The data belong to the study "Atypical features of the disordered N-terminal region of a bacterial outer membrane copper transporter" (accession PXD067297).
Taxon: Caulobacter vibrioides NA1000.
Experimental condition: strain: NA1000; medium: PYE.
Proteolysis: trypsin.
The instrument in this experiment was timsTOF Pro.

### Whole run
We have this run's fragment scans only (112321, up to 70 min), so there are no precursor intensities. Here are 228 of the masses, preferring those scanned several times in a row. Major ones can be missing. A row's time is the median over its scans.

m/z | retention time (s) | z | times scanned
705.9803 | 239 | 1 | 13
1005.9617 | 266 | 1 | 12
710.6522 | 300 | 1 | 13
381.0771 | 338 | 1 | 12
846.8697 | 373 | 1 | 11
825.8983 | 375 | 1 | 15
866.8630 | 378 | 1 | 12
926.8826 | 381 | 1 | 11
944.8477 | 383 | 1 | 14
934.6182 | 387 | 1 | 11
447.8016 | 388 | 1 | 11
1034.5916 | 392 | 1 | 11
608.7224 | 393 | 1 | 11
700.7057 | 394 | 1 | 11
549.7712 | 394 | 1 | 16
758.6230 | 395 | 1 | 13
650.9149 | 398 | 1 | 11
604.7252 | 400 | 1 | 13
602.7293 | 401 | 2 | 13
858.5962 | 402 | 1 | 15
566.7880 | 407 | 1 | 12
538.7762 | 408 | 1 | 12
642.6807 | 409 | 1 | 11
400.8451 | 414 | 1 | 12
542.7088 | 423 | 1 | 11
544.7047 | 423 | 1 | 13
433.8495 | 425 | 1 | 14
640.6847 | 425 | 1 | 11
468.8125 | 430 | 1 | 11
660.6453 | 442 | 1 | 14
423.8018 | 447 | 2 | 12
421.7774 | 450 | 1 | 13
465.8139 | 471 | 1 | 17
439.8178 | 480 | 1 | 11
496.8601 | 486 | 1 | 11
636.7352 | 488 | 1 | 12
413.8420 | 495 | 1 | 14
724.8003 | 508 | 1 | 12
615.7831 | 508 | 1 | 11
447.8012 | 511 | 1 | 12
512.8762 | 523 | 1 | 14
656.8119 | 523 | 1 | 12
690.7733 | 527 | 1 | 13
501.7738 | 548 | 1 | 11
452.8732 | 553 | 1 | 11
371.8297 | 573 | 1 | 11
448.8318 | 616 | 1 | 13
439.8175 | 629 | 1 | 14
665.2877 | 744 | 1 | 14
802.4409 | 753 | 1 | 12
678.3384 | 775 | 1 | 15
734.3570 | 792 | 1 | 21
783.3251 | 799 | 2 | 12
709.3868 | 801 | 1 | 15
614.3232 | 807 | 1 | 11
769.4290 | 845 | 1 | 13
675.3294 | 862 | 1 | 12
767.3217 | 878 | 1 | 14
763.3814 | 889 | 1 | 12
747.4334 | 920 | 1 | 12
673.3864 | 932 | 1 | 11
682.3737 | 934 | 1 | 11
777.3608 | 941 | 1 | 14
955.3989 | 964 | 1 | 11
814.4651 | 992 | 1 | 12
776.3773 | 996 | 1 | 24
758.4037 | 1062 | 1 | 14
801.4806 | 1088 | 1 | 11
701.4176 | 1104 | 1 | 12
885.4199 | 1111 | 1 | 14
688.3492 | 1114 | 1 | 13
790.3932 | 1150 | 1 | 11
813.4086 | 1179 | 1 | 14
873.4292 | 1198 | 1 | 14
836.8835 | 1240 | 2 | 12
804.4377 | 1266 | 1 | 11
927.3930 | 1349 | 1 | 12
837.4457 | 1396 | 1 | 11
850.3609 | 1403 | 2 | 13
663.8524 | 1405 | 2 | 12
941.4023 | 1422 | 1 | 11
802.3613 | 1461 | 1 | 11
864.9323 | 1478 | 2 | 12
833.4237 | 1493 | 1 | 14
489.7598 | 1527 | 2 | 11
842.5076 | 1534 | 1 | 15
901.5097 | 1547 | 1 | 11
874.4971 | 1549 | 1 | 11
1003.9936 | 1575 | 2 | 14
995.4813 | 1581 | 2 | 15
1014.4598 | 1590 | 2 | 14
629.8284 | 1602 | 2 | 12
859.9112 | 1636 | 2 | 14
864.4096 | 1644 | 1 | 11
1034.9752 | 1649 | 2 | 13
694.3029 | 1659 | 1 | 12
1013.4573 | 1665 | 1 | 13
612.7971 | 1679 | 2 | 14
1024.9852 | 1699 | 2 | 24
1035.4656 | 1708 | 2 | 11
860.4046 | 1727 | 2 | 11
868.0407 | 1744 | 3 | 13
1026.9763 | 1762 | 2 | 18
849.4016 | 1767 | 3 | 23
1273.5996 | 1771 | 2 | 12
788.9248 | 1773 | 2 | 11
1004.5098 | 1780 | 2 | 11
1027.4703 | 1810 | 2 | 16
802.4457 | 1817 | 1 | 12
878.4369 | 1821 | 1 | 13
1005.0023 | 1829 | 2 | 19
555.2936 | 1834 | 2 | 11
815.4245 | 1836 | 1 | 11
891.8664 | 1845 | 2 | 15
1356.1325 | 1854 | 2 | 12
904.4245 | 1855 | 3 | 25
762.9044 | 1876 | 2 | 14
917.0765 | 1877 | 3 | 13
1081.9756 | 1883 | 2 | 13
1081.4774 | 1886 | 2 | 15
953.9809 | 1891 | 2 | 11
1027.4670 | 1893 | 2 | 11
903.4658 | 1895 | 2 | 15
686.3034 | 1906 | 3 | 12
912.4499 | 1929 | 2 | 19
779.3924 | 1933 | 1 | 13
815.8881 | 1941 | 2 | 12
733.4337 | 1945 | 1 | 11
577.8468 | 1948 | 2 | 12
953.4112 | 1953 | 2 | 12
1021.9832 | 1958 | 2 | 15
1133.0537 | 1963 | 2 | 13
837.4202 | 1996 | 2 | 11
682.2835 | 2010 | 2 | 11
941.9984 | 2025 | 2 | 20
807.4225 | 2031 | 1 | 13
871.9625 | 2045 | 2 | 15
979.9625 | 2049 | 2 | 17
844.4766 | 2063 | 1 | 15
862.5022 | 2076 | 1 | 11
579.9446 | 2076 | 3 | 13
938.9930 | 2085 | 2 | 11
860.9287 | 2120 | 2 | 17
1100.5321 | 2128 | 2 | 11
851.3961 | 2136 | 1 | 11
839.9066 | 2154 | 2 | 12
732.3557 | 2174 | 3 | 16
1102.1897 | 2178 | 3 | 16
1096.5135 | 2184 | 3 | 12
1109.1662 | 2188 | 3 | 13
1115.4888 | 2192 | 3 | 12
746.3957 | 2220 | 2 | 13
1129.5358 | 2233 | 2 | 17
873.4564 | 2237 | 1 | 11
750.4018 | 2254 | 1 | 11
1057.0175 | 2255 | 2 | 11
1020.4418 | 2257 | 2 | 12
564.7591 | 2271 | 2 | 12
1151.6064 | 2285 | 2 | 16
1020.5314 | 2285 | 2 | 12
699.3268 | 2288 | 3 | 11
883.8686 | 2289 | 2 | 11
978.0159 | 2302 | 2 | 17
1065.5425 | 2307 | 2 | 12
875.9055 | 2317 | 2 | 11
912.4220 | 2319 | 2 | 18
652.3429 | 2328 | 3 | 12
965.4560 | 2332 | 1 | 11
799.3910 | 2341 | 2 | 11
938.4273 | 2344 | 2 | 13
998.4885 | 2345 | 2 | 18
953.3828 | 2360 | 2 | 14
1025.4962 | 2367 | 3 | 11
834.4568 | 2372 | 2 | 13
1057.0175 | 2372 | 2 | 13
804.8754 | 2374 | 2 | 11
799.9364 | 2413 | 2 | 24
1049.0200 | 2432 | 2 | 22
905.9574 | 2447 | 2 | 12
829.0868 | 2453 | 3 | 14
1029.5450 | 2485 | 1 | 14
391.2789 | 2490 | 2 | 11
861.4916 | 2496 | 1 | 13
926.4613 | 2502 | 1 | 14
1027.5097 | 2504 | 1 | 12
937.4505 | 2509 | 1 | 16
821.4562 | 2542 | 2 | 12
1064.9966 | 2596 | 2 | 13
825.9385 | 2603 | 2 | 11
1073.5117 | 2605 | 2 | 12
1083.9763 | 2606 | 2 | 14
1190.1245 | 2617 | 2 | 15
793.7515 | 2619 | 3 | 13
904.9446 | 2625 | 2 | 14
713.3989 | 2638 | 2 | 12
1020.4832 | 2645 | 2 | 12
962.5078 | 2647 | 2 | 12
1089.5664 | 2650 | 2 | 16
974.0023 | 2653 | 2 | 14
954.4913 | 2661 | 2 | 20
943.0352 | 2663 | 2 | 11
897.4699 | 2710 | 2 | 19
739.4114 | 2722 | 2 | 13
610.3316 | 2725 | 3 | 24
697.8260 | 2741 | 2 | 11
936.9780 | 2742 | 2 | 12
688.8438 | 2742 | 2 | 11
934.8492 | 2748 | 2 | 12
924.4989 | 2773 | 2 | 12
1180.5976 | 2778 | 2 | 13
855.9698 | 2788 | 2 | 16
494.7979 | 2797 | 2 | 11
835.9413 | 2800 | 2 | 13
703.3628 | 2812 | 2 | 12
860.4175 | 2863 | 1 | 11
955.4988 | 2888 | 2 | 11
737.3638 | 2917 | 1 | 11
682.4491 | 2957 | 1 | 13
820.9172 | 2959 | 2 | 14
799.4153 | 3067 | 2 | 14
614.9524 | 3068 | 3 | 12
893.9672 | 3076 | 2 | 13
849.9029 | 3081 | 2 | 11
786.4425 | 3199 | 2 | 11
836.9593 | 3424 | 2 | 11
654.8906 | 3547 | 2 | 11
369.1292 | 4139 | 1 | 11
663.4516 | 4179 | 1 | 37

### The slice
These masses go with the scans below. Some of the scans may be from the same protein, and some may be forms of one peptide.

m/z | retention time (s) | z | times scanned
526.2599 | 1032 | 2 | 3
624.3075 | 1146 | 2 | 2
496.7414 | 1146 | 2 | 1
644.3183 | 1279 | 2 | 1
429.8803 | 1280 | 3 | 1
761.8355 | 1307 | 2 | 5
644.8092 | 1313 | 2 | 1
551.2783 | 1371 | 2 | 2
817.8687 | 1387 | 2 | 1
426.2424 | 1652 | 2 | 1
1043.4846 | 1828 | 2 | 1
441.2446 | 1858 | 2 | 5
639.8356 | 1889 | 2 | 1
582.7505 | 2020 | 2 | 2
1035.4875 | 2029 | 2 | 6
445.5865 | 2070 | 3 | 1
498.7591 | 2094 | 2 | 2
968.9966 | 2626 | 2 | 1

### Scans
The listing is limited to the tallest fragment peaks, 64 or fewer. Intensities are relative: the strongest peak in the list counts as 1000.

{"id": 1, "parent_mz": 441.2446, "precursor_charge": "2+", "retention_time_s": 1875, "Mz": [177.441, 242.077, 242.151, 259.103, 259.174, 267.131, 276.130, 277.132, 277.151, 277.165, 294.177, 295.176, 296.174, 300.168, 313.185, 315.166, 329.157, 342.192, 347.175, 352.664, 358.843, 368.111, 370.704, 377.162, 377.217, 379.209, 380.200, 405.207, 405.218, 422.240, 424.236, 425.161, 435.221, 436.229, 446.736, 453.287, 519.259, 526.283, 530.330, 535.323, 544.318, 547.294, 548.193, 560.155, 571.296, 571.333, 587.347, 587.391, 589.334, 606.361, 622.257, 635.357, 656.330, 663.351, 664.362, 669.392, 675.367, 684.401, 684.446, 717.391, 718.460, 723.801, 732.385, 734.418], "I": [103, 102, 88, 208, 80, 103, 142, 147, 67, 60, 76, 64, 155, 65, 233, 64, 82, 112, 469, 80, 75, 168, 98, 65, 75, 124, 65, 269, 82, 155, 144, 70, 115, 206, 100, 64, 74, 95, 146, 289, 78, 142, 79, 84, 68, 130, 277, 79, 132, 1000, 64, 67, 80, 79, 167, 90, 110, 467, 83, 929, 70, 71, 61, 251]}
Annotated peaks:
| m/z | ion |
|---|---|
| 294.177 | y2+ +FK |
| 422.240 | y3+ +Q |
| 535.323 | y4+ +L |
| 606.361 | y5+ +A |
| 734.418 | y6+ +Q |
| 276.130 | b2+ +FQ |
| 347.175 | b3+ +A |
| 277.151 | y2-NH3+ |
| 405.218 | y3-NH3+ |
| 589.334 | y5-NH3+ |
| 717.391 | y6-NH3+ |
| 259.103 | b2-NH3+ |
| 329.157 | b3-H2O+ |
| 242.151 | int LQ |
| 313.185 | int QAL |
Proposed peptide: FQALQFK (very high)

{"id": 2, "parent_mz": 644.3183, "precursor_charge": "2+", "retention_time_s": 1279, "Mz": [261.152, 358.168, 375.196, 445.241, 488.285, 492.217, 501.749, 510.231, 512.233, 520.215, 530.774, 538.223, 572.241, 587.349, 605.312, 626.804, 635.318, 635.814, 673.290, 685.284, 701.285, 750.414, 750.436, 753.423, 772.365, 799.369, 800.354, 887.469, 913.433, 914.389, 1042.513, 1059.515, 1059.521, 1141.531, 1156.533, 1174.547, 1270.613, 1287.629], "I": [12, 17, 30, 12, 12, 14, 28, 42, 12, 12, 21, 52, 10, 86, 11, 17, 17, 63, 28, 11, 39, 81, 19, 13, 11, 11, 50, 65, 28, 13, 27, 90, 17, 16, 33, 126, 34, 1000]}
Annotated peaks:
| m/z | ion |
|---|---|
| 261.152 | y3+ +GGK |
| 375.196 | y4+ +N |
| 488.285 | y5+ +L |
| 587.349 | y6+ +V |
| 750.414 | y7+ +Y |
| 887.469 | y8+ +H |
| 501.749 | y9++ +D |
| 1059.521 | y10+ +G |
| 1174.547 | y11+ +D |
| 538.223 | b5+ |
| 701.285 | b6+ +Y |
| 800.354 | b7+ +V |
| 913.433 | b8+ +L |
| 1141.531 | b11+ +NGG |
| 358.168 | y4-NH3+ |
| 1156.533 | y11-H2O+ |
| 520.215 | b5-H2O+ |
| 510.231 | a5+ |
| 673.290 | a6+ |
| 635.318 | precursor-H2O++ |
| 635.814 | precursor-NH3++ |
| 1287.629 | precursor+ |
Proposed peptide: LDGDHYVLNGGK (very high)

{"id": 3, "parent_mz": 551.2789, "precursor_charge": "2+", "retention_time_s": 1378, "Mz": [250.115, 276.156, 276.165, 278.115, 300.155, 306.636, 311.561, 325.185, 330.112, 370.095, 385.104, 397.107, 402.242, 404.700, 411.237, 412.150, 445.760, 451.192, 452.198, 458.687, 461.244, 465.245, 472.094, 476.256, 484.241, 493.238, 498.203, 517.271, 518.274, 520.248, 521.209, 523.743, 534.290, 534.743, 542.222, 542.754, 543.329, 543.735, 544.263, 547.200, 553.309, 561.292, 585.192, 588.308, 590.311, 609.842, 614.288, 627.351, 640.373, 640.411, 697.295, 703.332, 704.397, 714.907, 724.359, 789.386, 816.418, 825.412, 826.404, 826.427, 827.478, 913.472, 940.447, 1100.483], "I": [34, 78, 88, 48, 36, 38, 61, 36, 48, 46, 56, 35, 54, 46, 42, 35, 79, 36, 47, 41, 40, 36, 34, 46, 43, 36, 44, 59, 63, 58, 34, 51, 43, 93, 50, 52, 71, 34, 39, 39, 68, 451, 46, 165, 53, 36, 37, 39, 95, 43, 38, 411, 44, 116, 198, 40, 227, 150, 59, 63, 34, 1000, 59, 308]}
Annotated peaks:
| m/z | ion |
|---|---|
| 402.242 | y4+ |
| 517.271 | y5+ +D |
| 588.308 | y6+ +A |
| 703.332 | y7+ +D |
| 816.418 | y8+ +L |
| 913.472 | y9+ +P |
| 300.155 | int LDA |
Proposed peptide: TSPLDADAGVR (very high)

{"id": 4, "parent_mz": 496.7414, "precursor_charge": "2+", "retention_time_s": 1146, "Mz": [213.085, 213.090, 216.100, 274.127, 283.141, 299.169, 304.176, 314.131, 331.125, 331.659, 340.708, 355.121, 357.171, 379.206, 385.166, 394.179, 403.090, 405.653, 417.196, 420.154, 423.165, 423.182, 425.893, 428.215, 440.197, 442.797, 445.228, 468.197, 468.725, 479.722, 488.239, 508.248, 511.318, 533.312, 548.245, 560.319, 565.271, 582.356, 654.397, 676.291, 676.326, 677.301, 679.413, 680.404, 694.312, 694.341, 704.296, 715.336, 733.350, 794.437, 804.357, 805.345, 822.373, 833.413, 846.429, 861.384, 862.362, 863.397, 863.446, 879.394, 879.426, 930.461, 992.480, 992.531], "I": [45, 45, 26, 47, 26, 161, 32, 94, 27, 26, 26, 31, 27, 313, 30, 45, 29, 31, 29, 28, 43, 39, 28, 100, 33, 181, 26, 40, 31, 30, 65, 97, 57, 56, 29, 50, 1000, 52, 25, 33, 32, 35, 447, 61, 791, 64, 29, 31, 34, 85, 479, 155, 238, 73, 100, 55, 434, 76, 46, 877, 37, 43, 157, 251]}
Annotated peaks:
| m/z | ion |
|---|---|
| 379.206 | y3+ +GFR |
| 508.248 | y4+ +E |
| 565.271 | y5+ +G |
| 283.141 | y5++ |
| 694.312 | y6+ +E |
| 822.373 | y7+ +Q |
| 879.394 | y8+ +G |
| 440.197 | y8++ |
| 299.169 | b3+ +IGQ |
| 428.215 | b4+ +E |
| 304.176 | y2-H2O+ |
| 548.245 | y5-NH3+ |
| 804.357 | y7-H2O+ |
| 805.345 | y7-NH3+ |
| 861.384 | y8-H2O+ |
| 862.362 | y8-NH3+ |
| 488.239 | precursor-NH3++ |
| 992.480 | precursor+ |
Proposed peptide: IGQEGEGFR (very high)

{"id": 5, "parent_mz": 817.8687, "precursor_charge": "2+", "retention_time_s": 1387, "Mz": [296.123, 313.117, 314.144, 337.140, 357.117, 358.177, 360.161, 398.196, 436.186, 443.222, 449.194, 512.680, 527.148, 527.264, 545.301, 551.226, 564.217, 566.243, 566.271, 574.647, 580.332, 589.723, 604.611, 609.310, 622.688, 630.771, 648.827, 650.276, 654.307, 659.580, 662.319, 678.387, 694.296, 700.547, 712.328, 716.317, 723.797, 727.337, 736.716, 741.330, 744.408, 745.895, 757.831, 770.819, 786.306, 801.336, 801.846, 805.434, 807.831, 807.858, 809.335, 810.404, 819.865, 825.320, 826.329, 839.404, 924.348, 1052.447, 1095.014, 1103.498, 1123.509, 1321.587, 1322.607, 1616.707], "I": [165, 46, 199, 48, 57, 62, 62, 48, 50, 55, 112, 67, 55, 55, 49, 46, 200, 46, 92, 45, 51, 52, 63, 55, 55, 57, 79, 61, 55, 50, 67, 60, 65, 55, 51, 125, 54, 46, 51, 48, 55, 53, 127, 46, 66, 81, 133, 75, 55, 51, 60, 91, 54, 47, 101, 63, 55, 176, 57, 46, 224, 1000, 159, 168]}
Annotated peaks:
| m/z | ion |
|---|---|
| 449.194 | y3+ +NC(cam)R |
| 564.217 | y4+ +D |
| 825.320 | y6+ +NF |
| 1052.447 | y8+ +QV |
| 1123.509 | y9+ +A |
| 1321.587 | y11+ +PT |
| 314.144 | b3+ +NAQ |
| 810.404 | b8+ |
| 716.317 | y12-H2O++ |
| 566.243 | b6-NH3+ |
Proposed peptide: NAQPTAQVNFDNC(cam)R (high)

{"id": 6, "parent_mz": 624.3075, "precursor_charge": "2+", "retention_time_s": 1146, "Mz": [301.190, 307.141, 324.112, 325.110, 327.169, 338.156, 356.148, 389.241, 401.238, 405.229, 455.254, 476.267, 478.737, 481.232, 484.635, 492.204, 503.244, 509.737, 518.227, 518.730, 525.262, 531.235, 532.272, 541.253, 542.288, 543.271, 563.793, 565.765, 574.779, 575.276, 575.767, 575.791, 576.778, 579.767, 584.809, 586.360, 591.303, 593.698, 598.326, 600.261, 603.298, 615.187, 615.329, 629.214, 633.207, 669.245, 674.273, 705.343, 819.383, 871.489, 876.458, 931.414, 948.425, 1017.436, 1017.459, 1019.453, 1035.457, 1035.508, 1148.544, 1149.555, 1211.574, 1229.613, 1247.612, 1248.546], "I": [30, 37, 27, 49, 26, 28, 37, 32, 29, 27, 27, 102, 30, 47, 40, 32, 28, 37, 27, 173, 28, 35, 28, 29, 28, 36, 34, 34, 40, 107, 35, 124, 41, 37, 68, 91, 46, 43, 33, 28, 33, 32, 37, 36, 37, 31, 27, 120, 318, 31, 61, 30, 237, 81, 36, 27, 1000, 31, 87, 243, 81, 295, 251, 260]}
Annotated peaks:
| m/z | ion |
|---|---|
| 389.241 | y3+ +LEK |
| 476.267 | y4+ +S |
| 591.303 | y5+ +D |
| 705.343 | y6+ +N |
| 819.383 | y7+ +N |
| 948.425 | y8+ +E |
| 1035.457 | y9+ +S |
| 518.227 | y9++ |
| 1148.544 | y10+ +L |
| 574.779 | y10++ |
| 543.271 | b5+ |
| 931.414 | y8-NH3+ |
| 1017.459 | y9-H2O+ |
| 565.765 | y10-H2O++ |
| 525.262 | b5-H2O+ |
| 1247.612 | precursor+ |
Proposed peptide: VLSENNDSLEK (very high)

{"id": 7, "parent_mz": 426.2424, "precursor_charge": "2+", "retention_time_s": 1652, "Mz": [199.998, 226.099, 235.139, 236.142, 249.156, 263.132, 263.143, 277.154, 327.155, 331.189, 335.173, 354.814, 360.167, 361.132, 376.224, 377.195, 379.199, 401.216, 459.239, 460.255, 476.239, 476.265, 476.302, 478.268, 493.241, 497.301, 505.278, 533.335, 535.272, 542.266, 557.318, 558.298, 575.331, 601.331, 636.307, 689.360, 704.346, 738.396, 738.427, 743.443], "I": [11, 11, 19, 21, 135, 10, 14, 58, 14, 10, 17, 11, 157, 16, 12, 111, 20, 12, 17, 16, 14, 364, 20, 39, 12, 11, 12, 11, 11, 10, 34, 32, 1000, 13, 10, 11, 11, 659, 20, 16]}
Annotated peaks:
| m/z | ion |
|---|---|
| 377.195 | y3+ +MAR |
| 476.265 | y4+ +V |
| 575.331 | y5+ +V |
| 738.396 | y6+ +Y |
| 277.154 | b2+ +IY |
| 376.224 | b3+ +V |
| 360.167 | y3-NH3+ |
| 459.239 | y4-NH3+ |
| 249.156 | a2+ |
Proposed peptide: IYVVMAR (very high)

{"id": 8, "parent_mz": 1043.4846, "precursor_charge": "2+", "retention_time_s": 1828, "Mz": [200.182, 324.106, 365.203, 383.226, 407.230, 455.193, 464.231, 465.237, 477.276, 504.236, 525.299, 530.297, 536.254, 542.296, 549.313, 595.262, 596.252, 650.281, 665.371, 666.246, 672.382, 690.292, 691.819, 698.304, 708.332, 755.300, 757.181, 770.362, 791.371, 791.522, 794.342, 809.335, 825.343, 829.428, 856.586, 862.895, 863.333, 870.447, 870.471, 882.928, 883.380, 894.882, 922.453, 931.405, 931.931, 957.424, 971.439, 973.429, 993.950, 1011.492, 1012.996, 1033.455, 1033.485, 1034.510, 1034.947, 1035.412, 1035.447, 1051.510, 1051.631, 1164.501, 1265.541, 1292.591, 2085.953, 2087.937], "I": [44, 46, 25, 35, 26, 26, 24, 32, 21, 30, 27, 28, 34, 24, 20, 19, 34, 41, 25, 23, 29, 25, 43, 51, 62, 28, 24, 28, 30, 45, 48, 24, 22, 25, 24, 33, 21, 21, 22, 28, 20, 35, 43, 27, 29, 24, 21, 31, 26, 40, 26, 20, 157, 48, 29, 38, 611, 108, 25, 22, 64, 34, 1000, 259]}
Annotated peaks:
| m/z | ion |
|---|---|
| 464.231 | y4+ |
| 650.281 | y6+ +DA |
| 794.342 | y8+ +GS |
| 1035.447 | y11+ +PGS |
| 1164.501 | y12+ +E |
| 1265.541 | y13+ +T |
| 894.882 | y17++ |
| 708.332 | b6+ |
| 922.453 | b8+ +LT |
| 1051.510 | b9+ +E |
| 530.297 | b5-H2O+ |
| 1033.485 | b9-H2O+ |
| 2085.953 | precursor+ |
Proposed peptide: LIASYC(cam)LTEPGSGSDAAAM(ox)R (high)

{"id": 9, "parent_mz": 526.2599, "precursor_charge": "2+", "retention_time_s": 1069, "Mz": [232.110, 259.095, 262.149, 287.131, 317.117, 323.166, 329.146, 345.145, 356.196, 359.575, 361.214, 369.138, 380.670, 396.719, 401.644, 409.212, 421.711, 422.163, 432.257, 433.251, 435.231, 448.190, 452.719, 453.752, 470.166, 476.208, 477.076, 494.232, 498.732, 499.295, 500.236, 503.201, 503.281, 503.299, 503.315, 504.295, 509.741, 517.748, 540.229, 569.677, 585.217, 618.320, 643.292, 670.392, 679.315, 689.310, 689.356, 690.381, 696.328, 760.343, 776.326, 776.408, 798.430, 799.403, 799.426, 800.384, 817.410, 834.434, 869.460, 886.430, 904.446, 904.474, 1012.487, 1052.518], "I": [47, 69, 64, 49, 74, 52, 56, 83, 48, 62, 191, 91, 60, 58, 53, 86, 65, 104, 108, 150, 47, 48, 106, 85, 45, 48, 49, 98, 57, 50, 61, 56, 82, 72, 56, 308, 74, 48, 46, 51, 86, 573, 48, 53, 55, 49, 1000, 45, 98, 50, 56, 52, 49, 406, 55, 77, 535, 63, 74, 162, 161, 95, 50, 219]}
Annotated peaks:
| m/z | ion |
|---|---|
| 262.149 | y2+ +SR |
| 361.214 | y3+ +V |
| 432.257 | y4+ +A |
| 503.299 | y5+ +A |
| 618.320 | y6+ +D |
| 689.356 | y7+ +A |
| 817.410 | y8+ +Q |
| 409.212 | y8++ |
| 904.446 | y9+ +S |
| 452.719 | y9++ |
| 799.403 | y8-H2O+ |
| 800.384 | y8-NH3+ |
| 886.430 | y9-H2O+ |
| 517.748 | precursor-NH3++ |
| 329.146 | int ADAA |
Proposed peptide: FSQADAAVSR (very high)

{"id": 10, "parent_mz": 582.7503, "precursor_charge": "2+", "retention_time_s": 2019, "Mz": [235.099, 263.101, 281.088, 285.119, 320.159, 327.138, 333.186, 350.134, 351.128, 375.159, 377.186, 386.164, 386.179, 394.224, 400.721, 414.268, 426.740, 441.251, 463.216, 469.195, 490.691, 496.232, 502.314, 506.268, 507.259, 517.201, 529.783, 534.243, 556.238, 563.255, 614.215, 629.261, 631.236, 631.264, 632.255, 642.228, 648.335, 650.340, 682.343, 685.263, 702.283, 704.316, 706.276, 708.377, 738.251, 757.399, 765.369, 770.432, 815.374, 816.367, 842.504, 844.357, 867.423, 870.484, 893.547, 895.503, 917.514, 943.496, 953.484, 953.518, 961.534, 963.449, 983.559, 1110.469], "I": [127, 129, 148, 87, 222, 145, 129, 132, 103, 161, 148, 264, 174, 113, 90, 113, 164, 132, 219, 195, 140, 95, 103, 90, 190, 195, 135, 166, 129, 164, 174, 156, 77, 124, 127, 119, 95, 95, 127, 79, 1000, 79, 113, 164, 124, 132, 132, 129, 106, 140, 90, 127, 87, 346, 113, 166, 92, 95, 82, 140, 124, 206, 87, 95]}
Annotated peaks:
| m/z | ion |
|---|---|
| 285.119 | y2+ +HE |
| 386.164 | y3+ +T |
| 517.201 | y4+ +M |
| 631.236 | y5+ +N |
| 702.283 | y6+ +A |
| 815.374 | y7+ +L |
| 350.134 | b3+ +SDF |
| 463.216 | b4+ +L |
| 534.243 | b5+ +A |
| 614.215 | y5-NH3+ |
| 685.263 | y6-NH3+ |
| 631.264 | b6-NH3+ |
Proposed peptide: SDFLANMTHE (very high)

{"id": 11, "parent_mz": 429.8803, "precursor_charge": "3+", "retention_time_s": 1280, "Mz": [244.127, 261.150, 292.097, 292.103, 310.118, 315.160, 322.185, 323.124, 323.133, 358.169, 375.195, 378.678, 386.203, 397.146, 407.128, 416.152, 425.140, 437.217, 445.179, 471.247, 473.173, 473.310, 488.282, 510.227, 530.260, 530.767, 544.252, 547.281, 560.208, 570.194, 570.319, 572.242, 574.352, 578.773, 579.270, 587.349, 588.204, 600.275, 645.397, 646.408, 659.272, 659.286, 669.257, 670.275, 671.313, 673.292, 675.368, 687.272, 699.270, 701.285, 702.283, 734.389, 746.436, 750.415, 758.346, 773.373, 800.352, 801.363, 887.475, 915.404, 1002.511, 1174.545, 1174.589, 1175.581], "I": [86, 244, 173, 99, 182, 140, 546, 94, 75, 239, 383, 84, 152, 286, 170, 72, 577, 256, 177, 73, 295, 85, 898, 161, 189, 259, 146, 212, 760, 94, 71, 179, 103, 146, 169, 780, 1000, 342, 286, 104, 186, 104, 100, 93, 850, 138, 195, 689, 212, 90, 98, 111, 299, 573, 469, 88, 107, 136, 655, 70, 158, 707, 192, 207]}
Same neutral mass as scan 2, in a different charge state and at about the same time. Shared peaks include scan 2's b6+, b7+, y4+, y5+, y6+, y7+, y8+ and y11+.
Annotated peaks:
| m/z | ion |
|---|---|
| 375.195 | y4+ |
| 488.282 | y5+ +L |
| 587.349 | y6+ +V |
| 750.415 | y7+ +Y |
| 887.475 | y8+ +H |
| 1002.511 | y9+ +D |
| 530.260 | y10++ +G |
| 1174.545 | y11+ +D |
| 701.285 | b6+ |
| 800.352 | b7+ +V |
| 244.127 | y3-NH3+ |
| 358.169 | y4-NH3+ |
| 570.319 | y6-NH3+ |
| 578.773 | y11-H2O++ |
| 579.270 | y11-NH3++ |
| 673.292 | a6+ |
| 416.152 | int DHY |
| 425.140 | int DGDH |
| 473.173 | int GDHY |
Proposed peptide: LDGDHYVLNGGK (very high)

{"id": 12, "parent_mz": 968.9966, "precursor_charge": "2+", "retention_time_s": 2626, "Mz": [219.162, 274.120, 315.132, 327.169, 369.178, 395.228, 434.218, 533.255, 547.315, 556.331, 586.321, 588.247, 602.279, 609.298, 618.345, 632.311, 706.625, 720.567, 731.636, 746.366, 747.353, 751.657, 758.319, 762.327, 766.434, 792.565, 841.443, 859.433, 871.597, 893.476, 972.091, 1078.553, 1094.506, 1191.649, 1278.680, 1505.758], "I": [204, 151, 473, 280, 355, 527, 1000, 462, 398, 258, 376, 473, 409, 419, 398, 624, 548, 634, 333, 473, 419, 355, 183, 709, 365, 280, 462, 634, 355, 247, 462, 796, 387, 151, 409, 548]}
Annotated peaks:
| m/z | ion |
|---|---|
| 434.218 | y4+ |
| 547.315 | y5+ +L |
| 618.345 | y6+ +A |
| 893.476 | y8+ +QF |
| 1078.553 | y11+ +GGA |
| 1191.649 | y12+ +L |
| 1278.680 | y13+ +S |
| 859.433 | b8+ |
| 395.228 | b4-NH3+ |
Proposed peptide: LNIASC(cam)SLGGAQFALDTAK (high)

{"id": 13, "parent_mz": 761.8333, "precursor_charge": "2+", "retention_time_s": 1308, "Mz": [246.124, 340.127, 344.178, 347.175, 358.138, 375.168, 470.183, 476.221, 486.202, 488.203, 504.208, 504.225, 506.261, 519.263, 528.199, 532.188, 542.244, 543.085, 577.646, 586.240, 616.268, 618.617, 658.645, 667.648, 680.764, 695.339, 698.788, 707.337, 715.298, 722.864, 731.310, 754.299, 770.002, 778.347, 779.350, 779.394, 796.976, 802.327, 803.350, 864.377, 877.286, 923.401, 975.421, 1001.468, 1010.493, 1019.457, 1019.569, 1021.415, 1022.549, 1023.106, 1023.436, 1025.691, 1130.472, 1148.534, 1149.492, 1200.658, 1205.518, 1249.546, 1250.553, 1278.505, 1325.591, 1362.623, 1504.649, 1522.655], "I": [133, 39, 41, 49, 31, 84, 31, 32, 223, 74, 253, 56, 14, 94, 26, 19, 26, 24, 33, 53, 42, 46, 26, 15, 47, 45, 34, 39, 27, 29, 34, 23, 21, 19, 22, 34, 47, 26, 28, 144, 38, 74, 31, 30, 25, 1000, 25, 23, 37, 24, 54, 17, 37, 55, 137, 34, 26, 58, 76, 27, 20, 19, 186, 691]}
Annotated peaks:
| m/z | ion |
|---|---|
| 519.263 | y5+ |
| 778.347 | y8+ +GSD |
| 1019.457 | y11+ +PGS |
| 1249.546 | y13+ +TE |
| 1362.623 | y14+ +L |
| 375.168 | b3+ +C(cam)LT |
| 504.208 | b4+ +E |
| 802.327 | b8+ |
| 1130.472 | y12-H2O+ |
| 616.268 | y13-H2O++ |
| 486.202 | b4-H2O+ |
| 246.124 | a2+ |
| 347.175 | a3+ |
| 1522.655 | precursor+ |
| 344.178 | int LTE |
| 1250.553 | y13+ isotope |
Proposed peptide: C(cam)LTEPGSGSDAAAMR (very high)

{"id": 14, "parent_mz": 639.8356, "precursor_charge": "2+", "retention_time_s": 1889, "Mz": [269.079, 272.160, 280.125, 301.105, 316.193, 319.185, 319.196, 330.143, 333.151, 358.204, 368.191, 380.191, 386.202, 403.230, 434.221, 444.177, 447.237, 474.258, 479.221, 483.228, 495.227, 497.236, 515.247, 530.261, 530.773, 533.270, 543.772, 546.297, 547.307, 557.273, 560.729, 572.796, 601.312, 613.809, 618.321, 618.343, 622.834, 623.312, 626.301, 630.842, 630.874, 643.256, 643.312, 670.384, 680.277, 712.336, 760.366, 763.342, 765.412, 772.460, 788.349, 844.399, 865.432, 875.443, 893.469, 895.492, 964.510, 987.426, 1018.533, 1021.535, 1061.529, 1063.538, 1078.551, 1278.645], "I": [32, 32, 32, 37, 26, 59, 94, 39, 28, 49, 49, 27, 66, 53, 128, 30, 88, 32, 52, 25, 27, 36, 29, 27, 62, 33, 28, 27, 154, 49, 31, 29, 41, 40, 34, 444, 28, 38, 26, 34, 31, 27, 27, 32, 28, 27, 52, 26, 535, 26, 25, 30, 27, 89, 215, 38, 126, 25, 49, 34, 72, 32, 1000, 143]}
Compared with scan 12, this peptide measures about 658.32 Da lighter. Shared peaks include that scan's y4+, y5+, y6+, y8+ and y11+.
Annotated peaks:
| m/z | ion |
|---|---|
| 319.196 | y3+ +TAK |
| 434.221 | y4+ +D |
| 547.307 | y5+ +L |
| 618.343 | y6+ +A |
| 765.412 | y7+ +F |
| 893.469 | y8+ +Q |
| 447.237 | y8++ |
| 964.510 | y9+ +A |
| 1021.535 | y10+ +G |
| 1078.551 | y11+ +G |
| 386.202 | b5+ |
| 1061.529 | b11+ |
| 601.312 | y6-NH3+ |
| 530.773 | y11-H2O++ |
| 368.191 | b5-H2O+ |
| 497.236 | b6-NH3+ |
| 643.312 | b7-H2O+ |
| 358.204 | a5+ |
Proposed peptide: SLGGAQFALDTAK (very high)

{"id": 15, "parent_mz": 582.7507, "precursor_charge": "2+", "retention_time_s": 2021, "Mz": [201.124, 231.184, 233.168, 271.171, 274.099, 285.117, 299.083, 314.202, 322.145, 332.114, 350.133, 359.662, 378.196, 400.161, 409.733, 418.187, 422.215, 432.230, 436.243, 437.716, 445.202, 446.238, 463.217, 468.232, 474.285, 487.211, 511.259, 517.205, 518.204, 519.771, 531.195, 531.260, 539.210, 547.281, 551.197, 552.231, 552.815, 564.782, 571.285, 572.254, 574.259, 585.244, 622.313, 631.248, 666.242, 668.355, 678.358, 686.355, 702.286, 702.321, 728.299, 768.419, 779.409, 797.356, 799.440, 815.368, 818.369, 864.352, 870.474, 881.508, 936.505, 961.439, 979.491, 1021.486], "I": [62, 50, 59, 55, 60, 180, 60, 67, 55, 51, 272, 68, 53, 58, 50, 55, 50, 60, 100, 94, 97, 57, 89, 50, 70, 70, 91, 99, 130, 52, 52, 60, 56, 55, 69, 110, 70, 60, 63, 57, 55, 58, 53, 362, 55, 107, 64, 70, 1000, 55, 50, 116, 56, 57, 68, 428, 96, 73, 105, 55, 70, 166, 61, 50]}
The same precursor as scan 10 and at about the same time. Shared peaks include scan 10's b3+, b4+, y2+, y4+, y5+, y6+ and y7+.
Annotated peaks:
| m/z | ion |
|---|---|
| 285.117 | y2+ +HE |
| 517.205 | y4+ +MT |
| 631.248 | y5+ +N |
| 702.286 | y6+ +A |
| 815.368 | y7+ +L |
| 350.133 | b3+ +SDF |
| 463.217 | b4+ +L |
| 797.356 | y7-H2O+ |
| 445.202 | b4-H2O+ |
| 446.238 | int FLAN |
Proposed peptide: SDFLANMTHE (very high)

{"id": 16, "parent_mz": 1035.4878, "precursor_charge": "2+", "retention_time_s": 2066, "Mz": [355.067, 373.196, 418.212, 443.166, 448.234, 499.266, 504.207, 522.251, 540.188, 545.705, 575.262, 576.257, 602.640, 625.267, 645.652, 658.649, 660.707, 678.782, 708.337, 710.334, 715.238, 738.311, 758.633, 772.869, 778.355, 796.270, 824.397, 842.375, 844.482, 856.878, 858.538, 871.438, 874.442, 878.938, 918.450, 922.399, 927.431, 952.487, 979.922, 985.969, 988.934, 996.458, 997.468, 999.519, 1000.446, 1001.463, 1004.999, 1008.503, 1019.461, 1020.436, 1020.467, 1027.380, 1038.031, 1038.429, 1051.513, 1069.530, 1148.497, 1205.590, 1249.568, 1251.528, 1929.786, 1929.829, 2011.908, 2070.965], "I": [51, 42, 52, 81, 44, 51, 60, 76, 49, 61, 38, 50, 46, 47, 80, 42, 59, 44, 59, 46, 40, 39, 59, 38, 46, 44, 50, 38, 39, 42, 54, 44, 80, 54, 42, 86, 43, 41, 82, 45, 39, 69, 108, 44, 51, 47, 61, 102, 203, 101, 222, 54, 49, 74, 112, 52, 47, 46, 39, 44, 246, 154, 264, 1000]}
Relative to scan 8, this peptide measures about 15.99 Da lighter. Recurring here: scan 8's b6+ and b9+. Shifted by that mass: scan 8's y4+ to 448.234, y8+ to 778.355, y11+ to 1019.461, y12+ to 1148.497, y13+ to 1249.568.
Annotated peaks:
| m/z | ion |
|---|---|
| 448.234 | y4+ |
| 778.355 | y8+ |
| 922.399 | y10+ +GS |
| 1019.461 | y11+ +P |
| 1148.497 | y12+ +E |
| 1249.568 | y13+ +T |
| 625.267 | y13++ |
| 708.337 | b6+ |
| 1051.513 | b9+ +LTE |
| 1205.590 | b11+ +PG |
| 1001.463 | y11-H2O+ |
| 1020.467 | y11+ isotope |
Proposed peptide: LIASYC(cam)LTEPGSGSDAAAMR (high)

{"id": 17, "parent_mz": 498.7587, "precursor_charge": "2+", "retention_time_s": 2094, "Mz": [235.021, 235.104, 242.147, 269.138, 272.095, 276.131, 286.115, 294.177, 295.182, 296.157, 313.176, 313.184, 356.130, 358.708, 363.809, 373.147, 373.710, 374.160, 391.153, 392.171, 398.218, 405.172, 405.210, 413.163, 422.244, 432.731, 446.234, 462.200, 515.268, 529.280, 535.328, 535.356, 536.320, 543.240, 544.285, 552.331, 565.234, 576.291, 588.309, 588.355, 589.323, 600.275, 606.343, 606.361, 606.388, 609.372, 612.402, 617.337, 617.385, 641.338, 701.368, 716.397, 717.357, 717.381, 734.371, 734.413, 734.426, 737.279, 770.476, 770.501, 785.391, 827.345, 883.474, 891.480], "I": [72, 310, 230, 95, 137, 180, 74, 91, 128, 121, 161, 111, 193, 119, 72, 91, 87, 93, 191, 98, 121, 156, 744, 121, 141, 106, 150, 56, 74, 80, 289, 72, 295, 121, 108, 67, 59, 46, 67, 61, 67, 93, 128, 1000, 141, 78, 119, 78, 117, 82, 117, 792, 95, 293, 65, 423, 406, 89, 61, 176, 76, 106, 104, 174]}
Relative to scan 1, the neutral mass is about 115.03 Da heavier. Shared peaks include that scan's y2+, y3+, y4+, y5+ and y6+. Shifted by that mass: scan 1's b2+ to 391.153 (b3+ here), b3+ to 462.200 (b4+ here).
Annotated peaks:
| m/z | ion |
|---|---|
| 294.177 | y2+ +FK |
| 422.244 | y3+ +Q |
| 535.328 | y4+ +L |
| 606.361 | y5+ +A |
| 734.426 | y6+ +Q |
| 391.153 | b3+ +DFQ |
| 462.200 | b4+ +A |
| 405.210 | y3-NH3+ |
| 589.323 | y5-NH3+ |
| 717.381 | y6-NH3+ |
| 432.731 | y7-NH3++ |
| 373.147 | b3-H2O+ |
| 235.104 | a2+ |
Proposed peptide: DFQALQFK (very high)

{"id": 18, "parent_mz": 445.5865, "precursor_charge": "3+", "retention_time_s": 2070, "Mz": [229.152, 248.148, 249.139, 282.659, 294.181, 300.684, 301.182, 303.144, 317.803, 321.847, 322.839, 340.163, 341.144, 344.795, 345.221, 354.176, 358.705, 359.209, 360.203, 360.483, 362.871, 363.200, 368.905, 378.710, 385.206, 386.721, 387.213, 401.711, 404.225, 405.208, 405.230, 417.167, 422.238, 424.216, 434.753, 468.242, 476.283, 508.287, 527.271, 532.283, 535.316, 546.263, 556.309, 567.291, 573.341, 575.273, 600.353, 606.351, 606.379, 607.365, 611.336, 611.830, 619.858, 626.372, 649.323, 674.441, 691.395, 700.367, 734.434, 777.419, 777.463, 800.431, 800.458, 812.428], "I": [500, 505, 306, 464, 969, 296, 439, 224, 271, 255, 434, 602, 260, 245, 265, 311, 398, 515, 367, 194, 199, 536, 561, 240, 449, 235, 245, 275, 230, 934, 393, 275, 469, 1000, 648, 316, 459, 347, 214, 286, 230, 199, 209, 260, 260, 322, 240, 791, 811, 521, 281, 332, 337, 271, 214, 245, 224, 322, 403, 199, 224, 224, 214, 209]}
Against scan 17, the neutral mass is about 338.23 Da heavier. Shared peaks include scan 17's y2+, y3+, y4+, y5+ and y6+. Moved by the same mass: scan 17's b4+ to 800.431 (b7+ here).
Annotated peaks:
| m/z | ion |
|---|---|
| 294.181 | y2+ +FK |
| 422.238 | y3+ +Q |
| 535.316 | y4+ +L |
| 606.351 | y5+ +A |
| 734.434 | y6+ +Q |
| 800.431 | b7+ |
| 404.225 | y3-H2O+ |
| 405.208 | y3-NH3+ |
Proposed peptide: PLKDFQALQFK (very high)

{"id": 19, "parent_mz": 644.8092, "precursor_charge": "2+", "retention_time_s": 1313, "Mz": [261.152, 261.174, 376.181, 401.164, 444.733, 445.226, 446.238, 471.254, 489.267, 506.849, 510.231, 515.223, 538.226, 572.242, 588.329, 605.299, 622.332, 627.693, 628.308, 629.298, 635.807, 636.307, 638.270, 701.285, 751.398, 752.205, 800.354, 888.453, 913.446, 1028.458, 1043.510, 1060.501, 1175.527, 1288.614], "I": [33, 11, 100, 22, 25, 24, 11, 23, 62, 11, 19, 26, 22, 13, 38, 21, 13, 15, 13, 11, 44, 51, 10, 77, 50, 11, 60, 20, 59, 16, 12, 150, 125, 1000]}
Relative to scan 2, the neutral mass is about 0.98 Da heavier. The peaks in common include scan 2's b5+, b6+, b7+, b8+ and y3+. Shifted by that mass: that scan's y4+ to 376.181, y5+ to 489.267, y6+ to 588.329, y7+ to 751.398, y8+ to 888.453.
Annotated peaks:
| m/z | ion |
|---|---|
| 261.152 | y3+ +GGK |
| 376.181 | y4+ +N(deam) |
| 489.267 | y5+ +L |
| 588.329 | y6+ +V |
| 751.398 | y7+ +Y |
| 888.453 | y8+ +H |
| 444.733 | y8++ |
| 1060.501 | y10+ +GD |
| 1175.527 | y11+ +D |
| 401.164 | b4+ |
| 538.226 | b5+ +H |
| 701.285 | b6+ +Y |
| 800.354 | b7+ +V |
| 913.446 | b8+ +L |
| 1028.458 | b9+ +N(deam) |
| 510.231 | a5+ |
| 635.807 | precursor-H2O++ |
| 636.307 | precursor-NH3++ |
| 1288.614 | precursor+ |
| 515.223 | int DHYV |
Proposed peptide: LDGDHYVLN(deam)GGK (very high)

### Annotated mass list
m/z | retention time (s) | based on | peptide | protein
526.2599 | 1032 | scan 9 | FSQADAAVSR | histidine kinase (A0A0H3CAX2)
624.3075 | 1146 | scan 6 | VLSENNDSLEK | DUF72 domain-containing protein (A0A0H3CBQ6)
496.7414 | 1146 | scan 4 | IGQEGEGFR | Acyl-CoA dehydrogenase, short-chain specific (A0A0H3C6G8)
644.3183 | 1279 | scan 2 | LDGDHYVLNGGK | Acyl-CoA dehydrogenase, short-chain specific (A0A0H3C6G8)
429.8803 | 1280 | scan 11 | LDGDHYVLNGGK | Acyl-CoA dehydrogenase, short-chain specific (A0A0H3C6G8)
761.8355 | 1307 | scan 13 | C(cam)LTEPGSGSDAAAMR | Acyl-CoA dehydrogenase, short-chain specific (A0A0H3C6G8)
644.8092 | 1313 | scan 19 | LDGDHYVLN(deam)GGK | Acyl-CoA dehydrogenase, short-chain specific (A0A0H3C6G8)
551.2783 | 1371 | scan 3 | TSPLDADAGVR | histidine kinase (A0A0H3CAX2)
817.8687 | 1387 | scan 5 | NAQPTAQVNFDNC(cam)R | Acyl-CoA dehydrogenase, short-chain specific (A0A0H3C6G8)
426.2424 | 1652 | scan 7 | IYVVMAR | Acyl-CoA dehydrogenase, short-chain specific (A0A0H3C6G8)
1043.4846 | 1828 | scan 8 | LIASYC(cam)LTEPGSGSDAAAM(ox)R | Acyl-CoA dehydrogenase, short-chain specific (A0A0H3C6G8)
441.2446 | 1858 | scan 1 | FQALQFK | Acyl-CoA dehydrogenase, short-chain specific (A0A0H3C6G8)
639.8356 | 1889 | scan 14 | SLGGAQFALDTAK | Acyl-CoA dehydrogenase, short-chain specific (A0A0H3C6G8)
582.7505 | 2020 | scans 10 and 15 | SDFLANMTHE | histidine kinase (A0A0H3CAX2)
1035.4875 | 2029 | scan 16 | LIASYC(cam)LTEPGSGSDAAAMR | Acyl-CoA dehydrogenase, short-chain specific (A0A0H3C6G8)
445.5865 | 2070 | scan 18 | PLKDFQALQFK | Acyl-CoA dehydrogenase, short-chain specific (A0A0H3C6G8)
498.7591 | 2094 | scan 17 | DFQALQFK | Acyl-CoA dehydrogenase, short-chain specific (A0A0H3C6G8)
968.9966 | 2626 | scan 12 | LNIASC(cam)SLGGAQFALDTAK | Acyl-CoA dehydrogenase, short-chain specific (A0A0H3C6G8)

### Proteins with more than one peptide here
- Scans 1, 2, 4, 5, 7, 8, 11, 12, 13, 14, 16, 17, 18 and 19: 11 peptides of Acyl-CoA dehydrogenase, short-chain specific (CCNA_01412, A0A0H3C6G8). These scans cover residues 120-139, 144-155, 166-172, 205-218, 225-233, 244-262 and 274-284 of its 381 residues.
- Scans 3, 9, 10 and 15: 3 peptides of histidine kinase (CCNA_02587, A0A0H3CAX2). These scans cover residues 235-244, 408-417 and 471-481 of its 605 residues.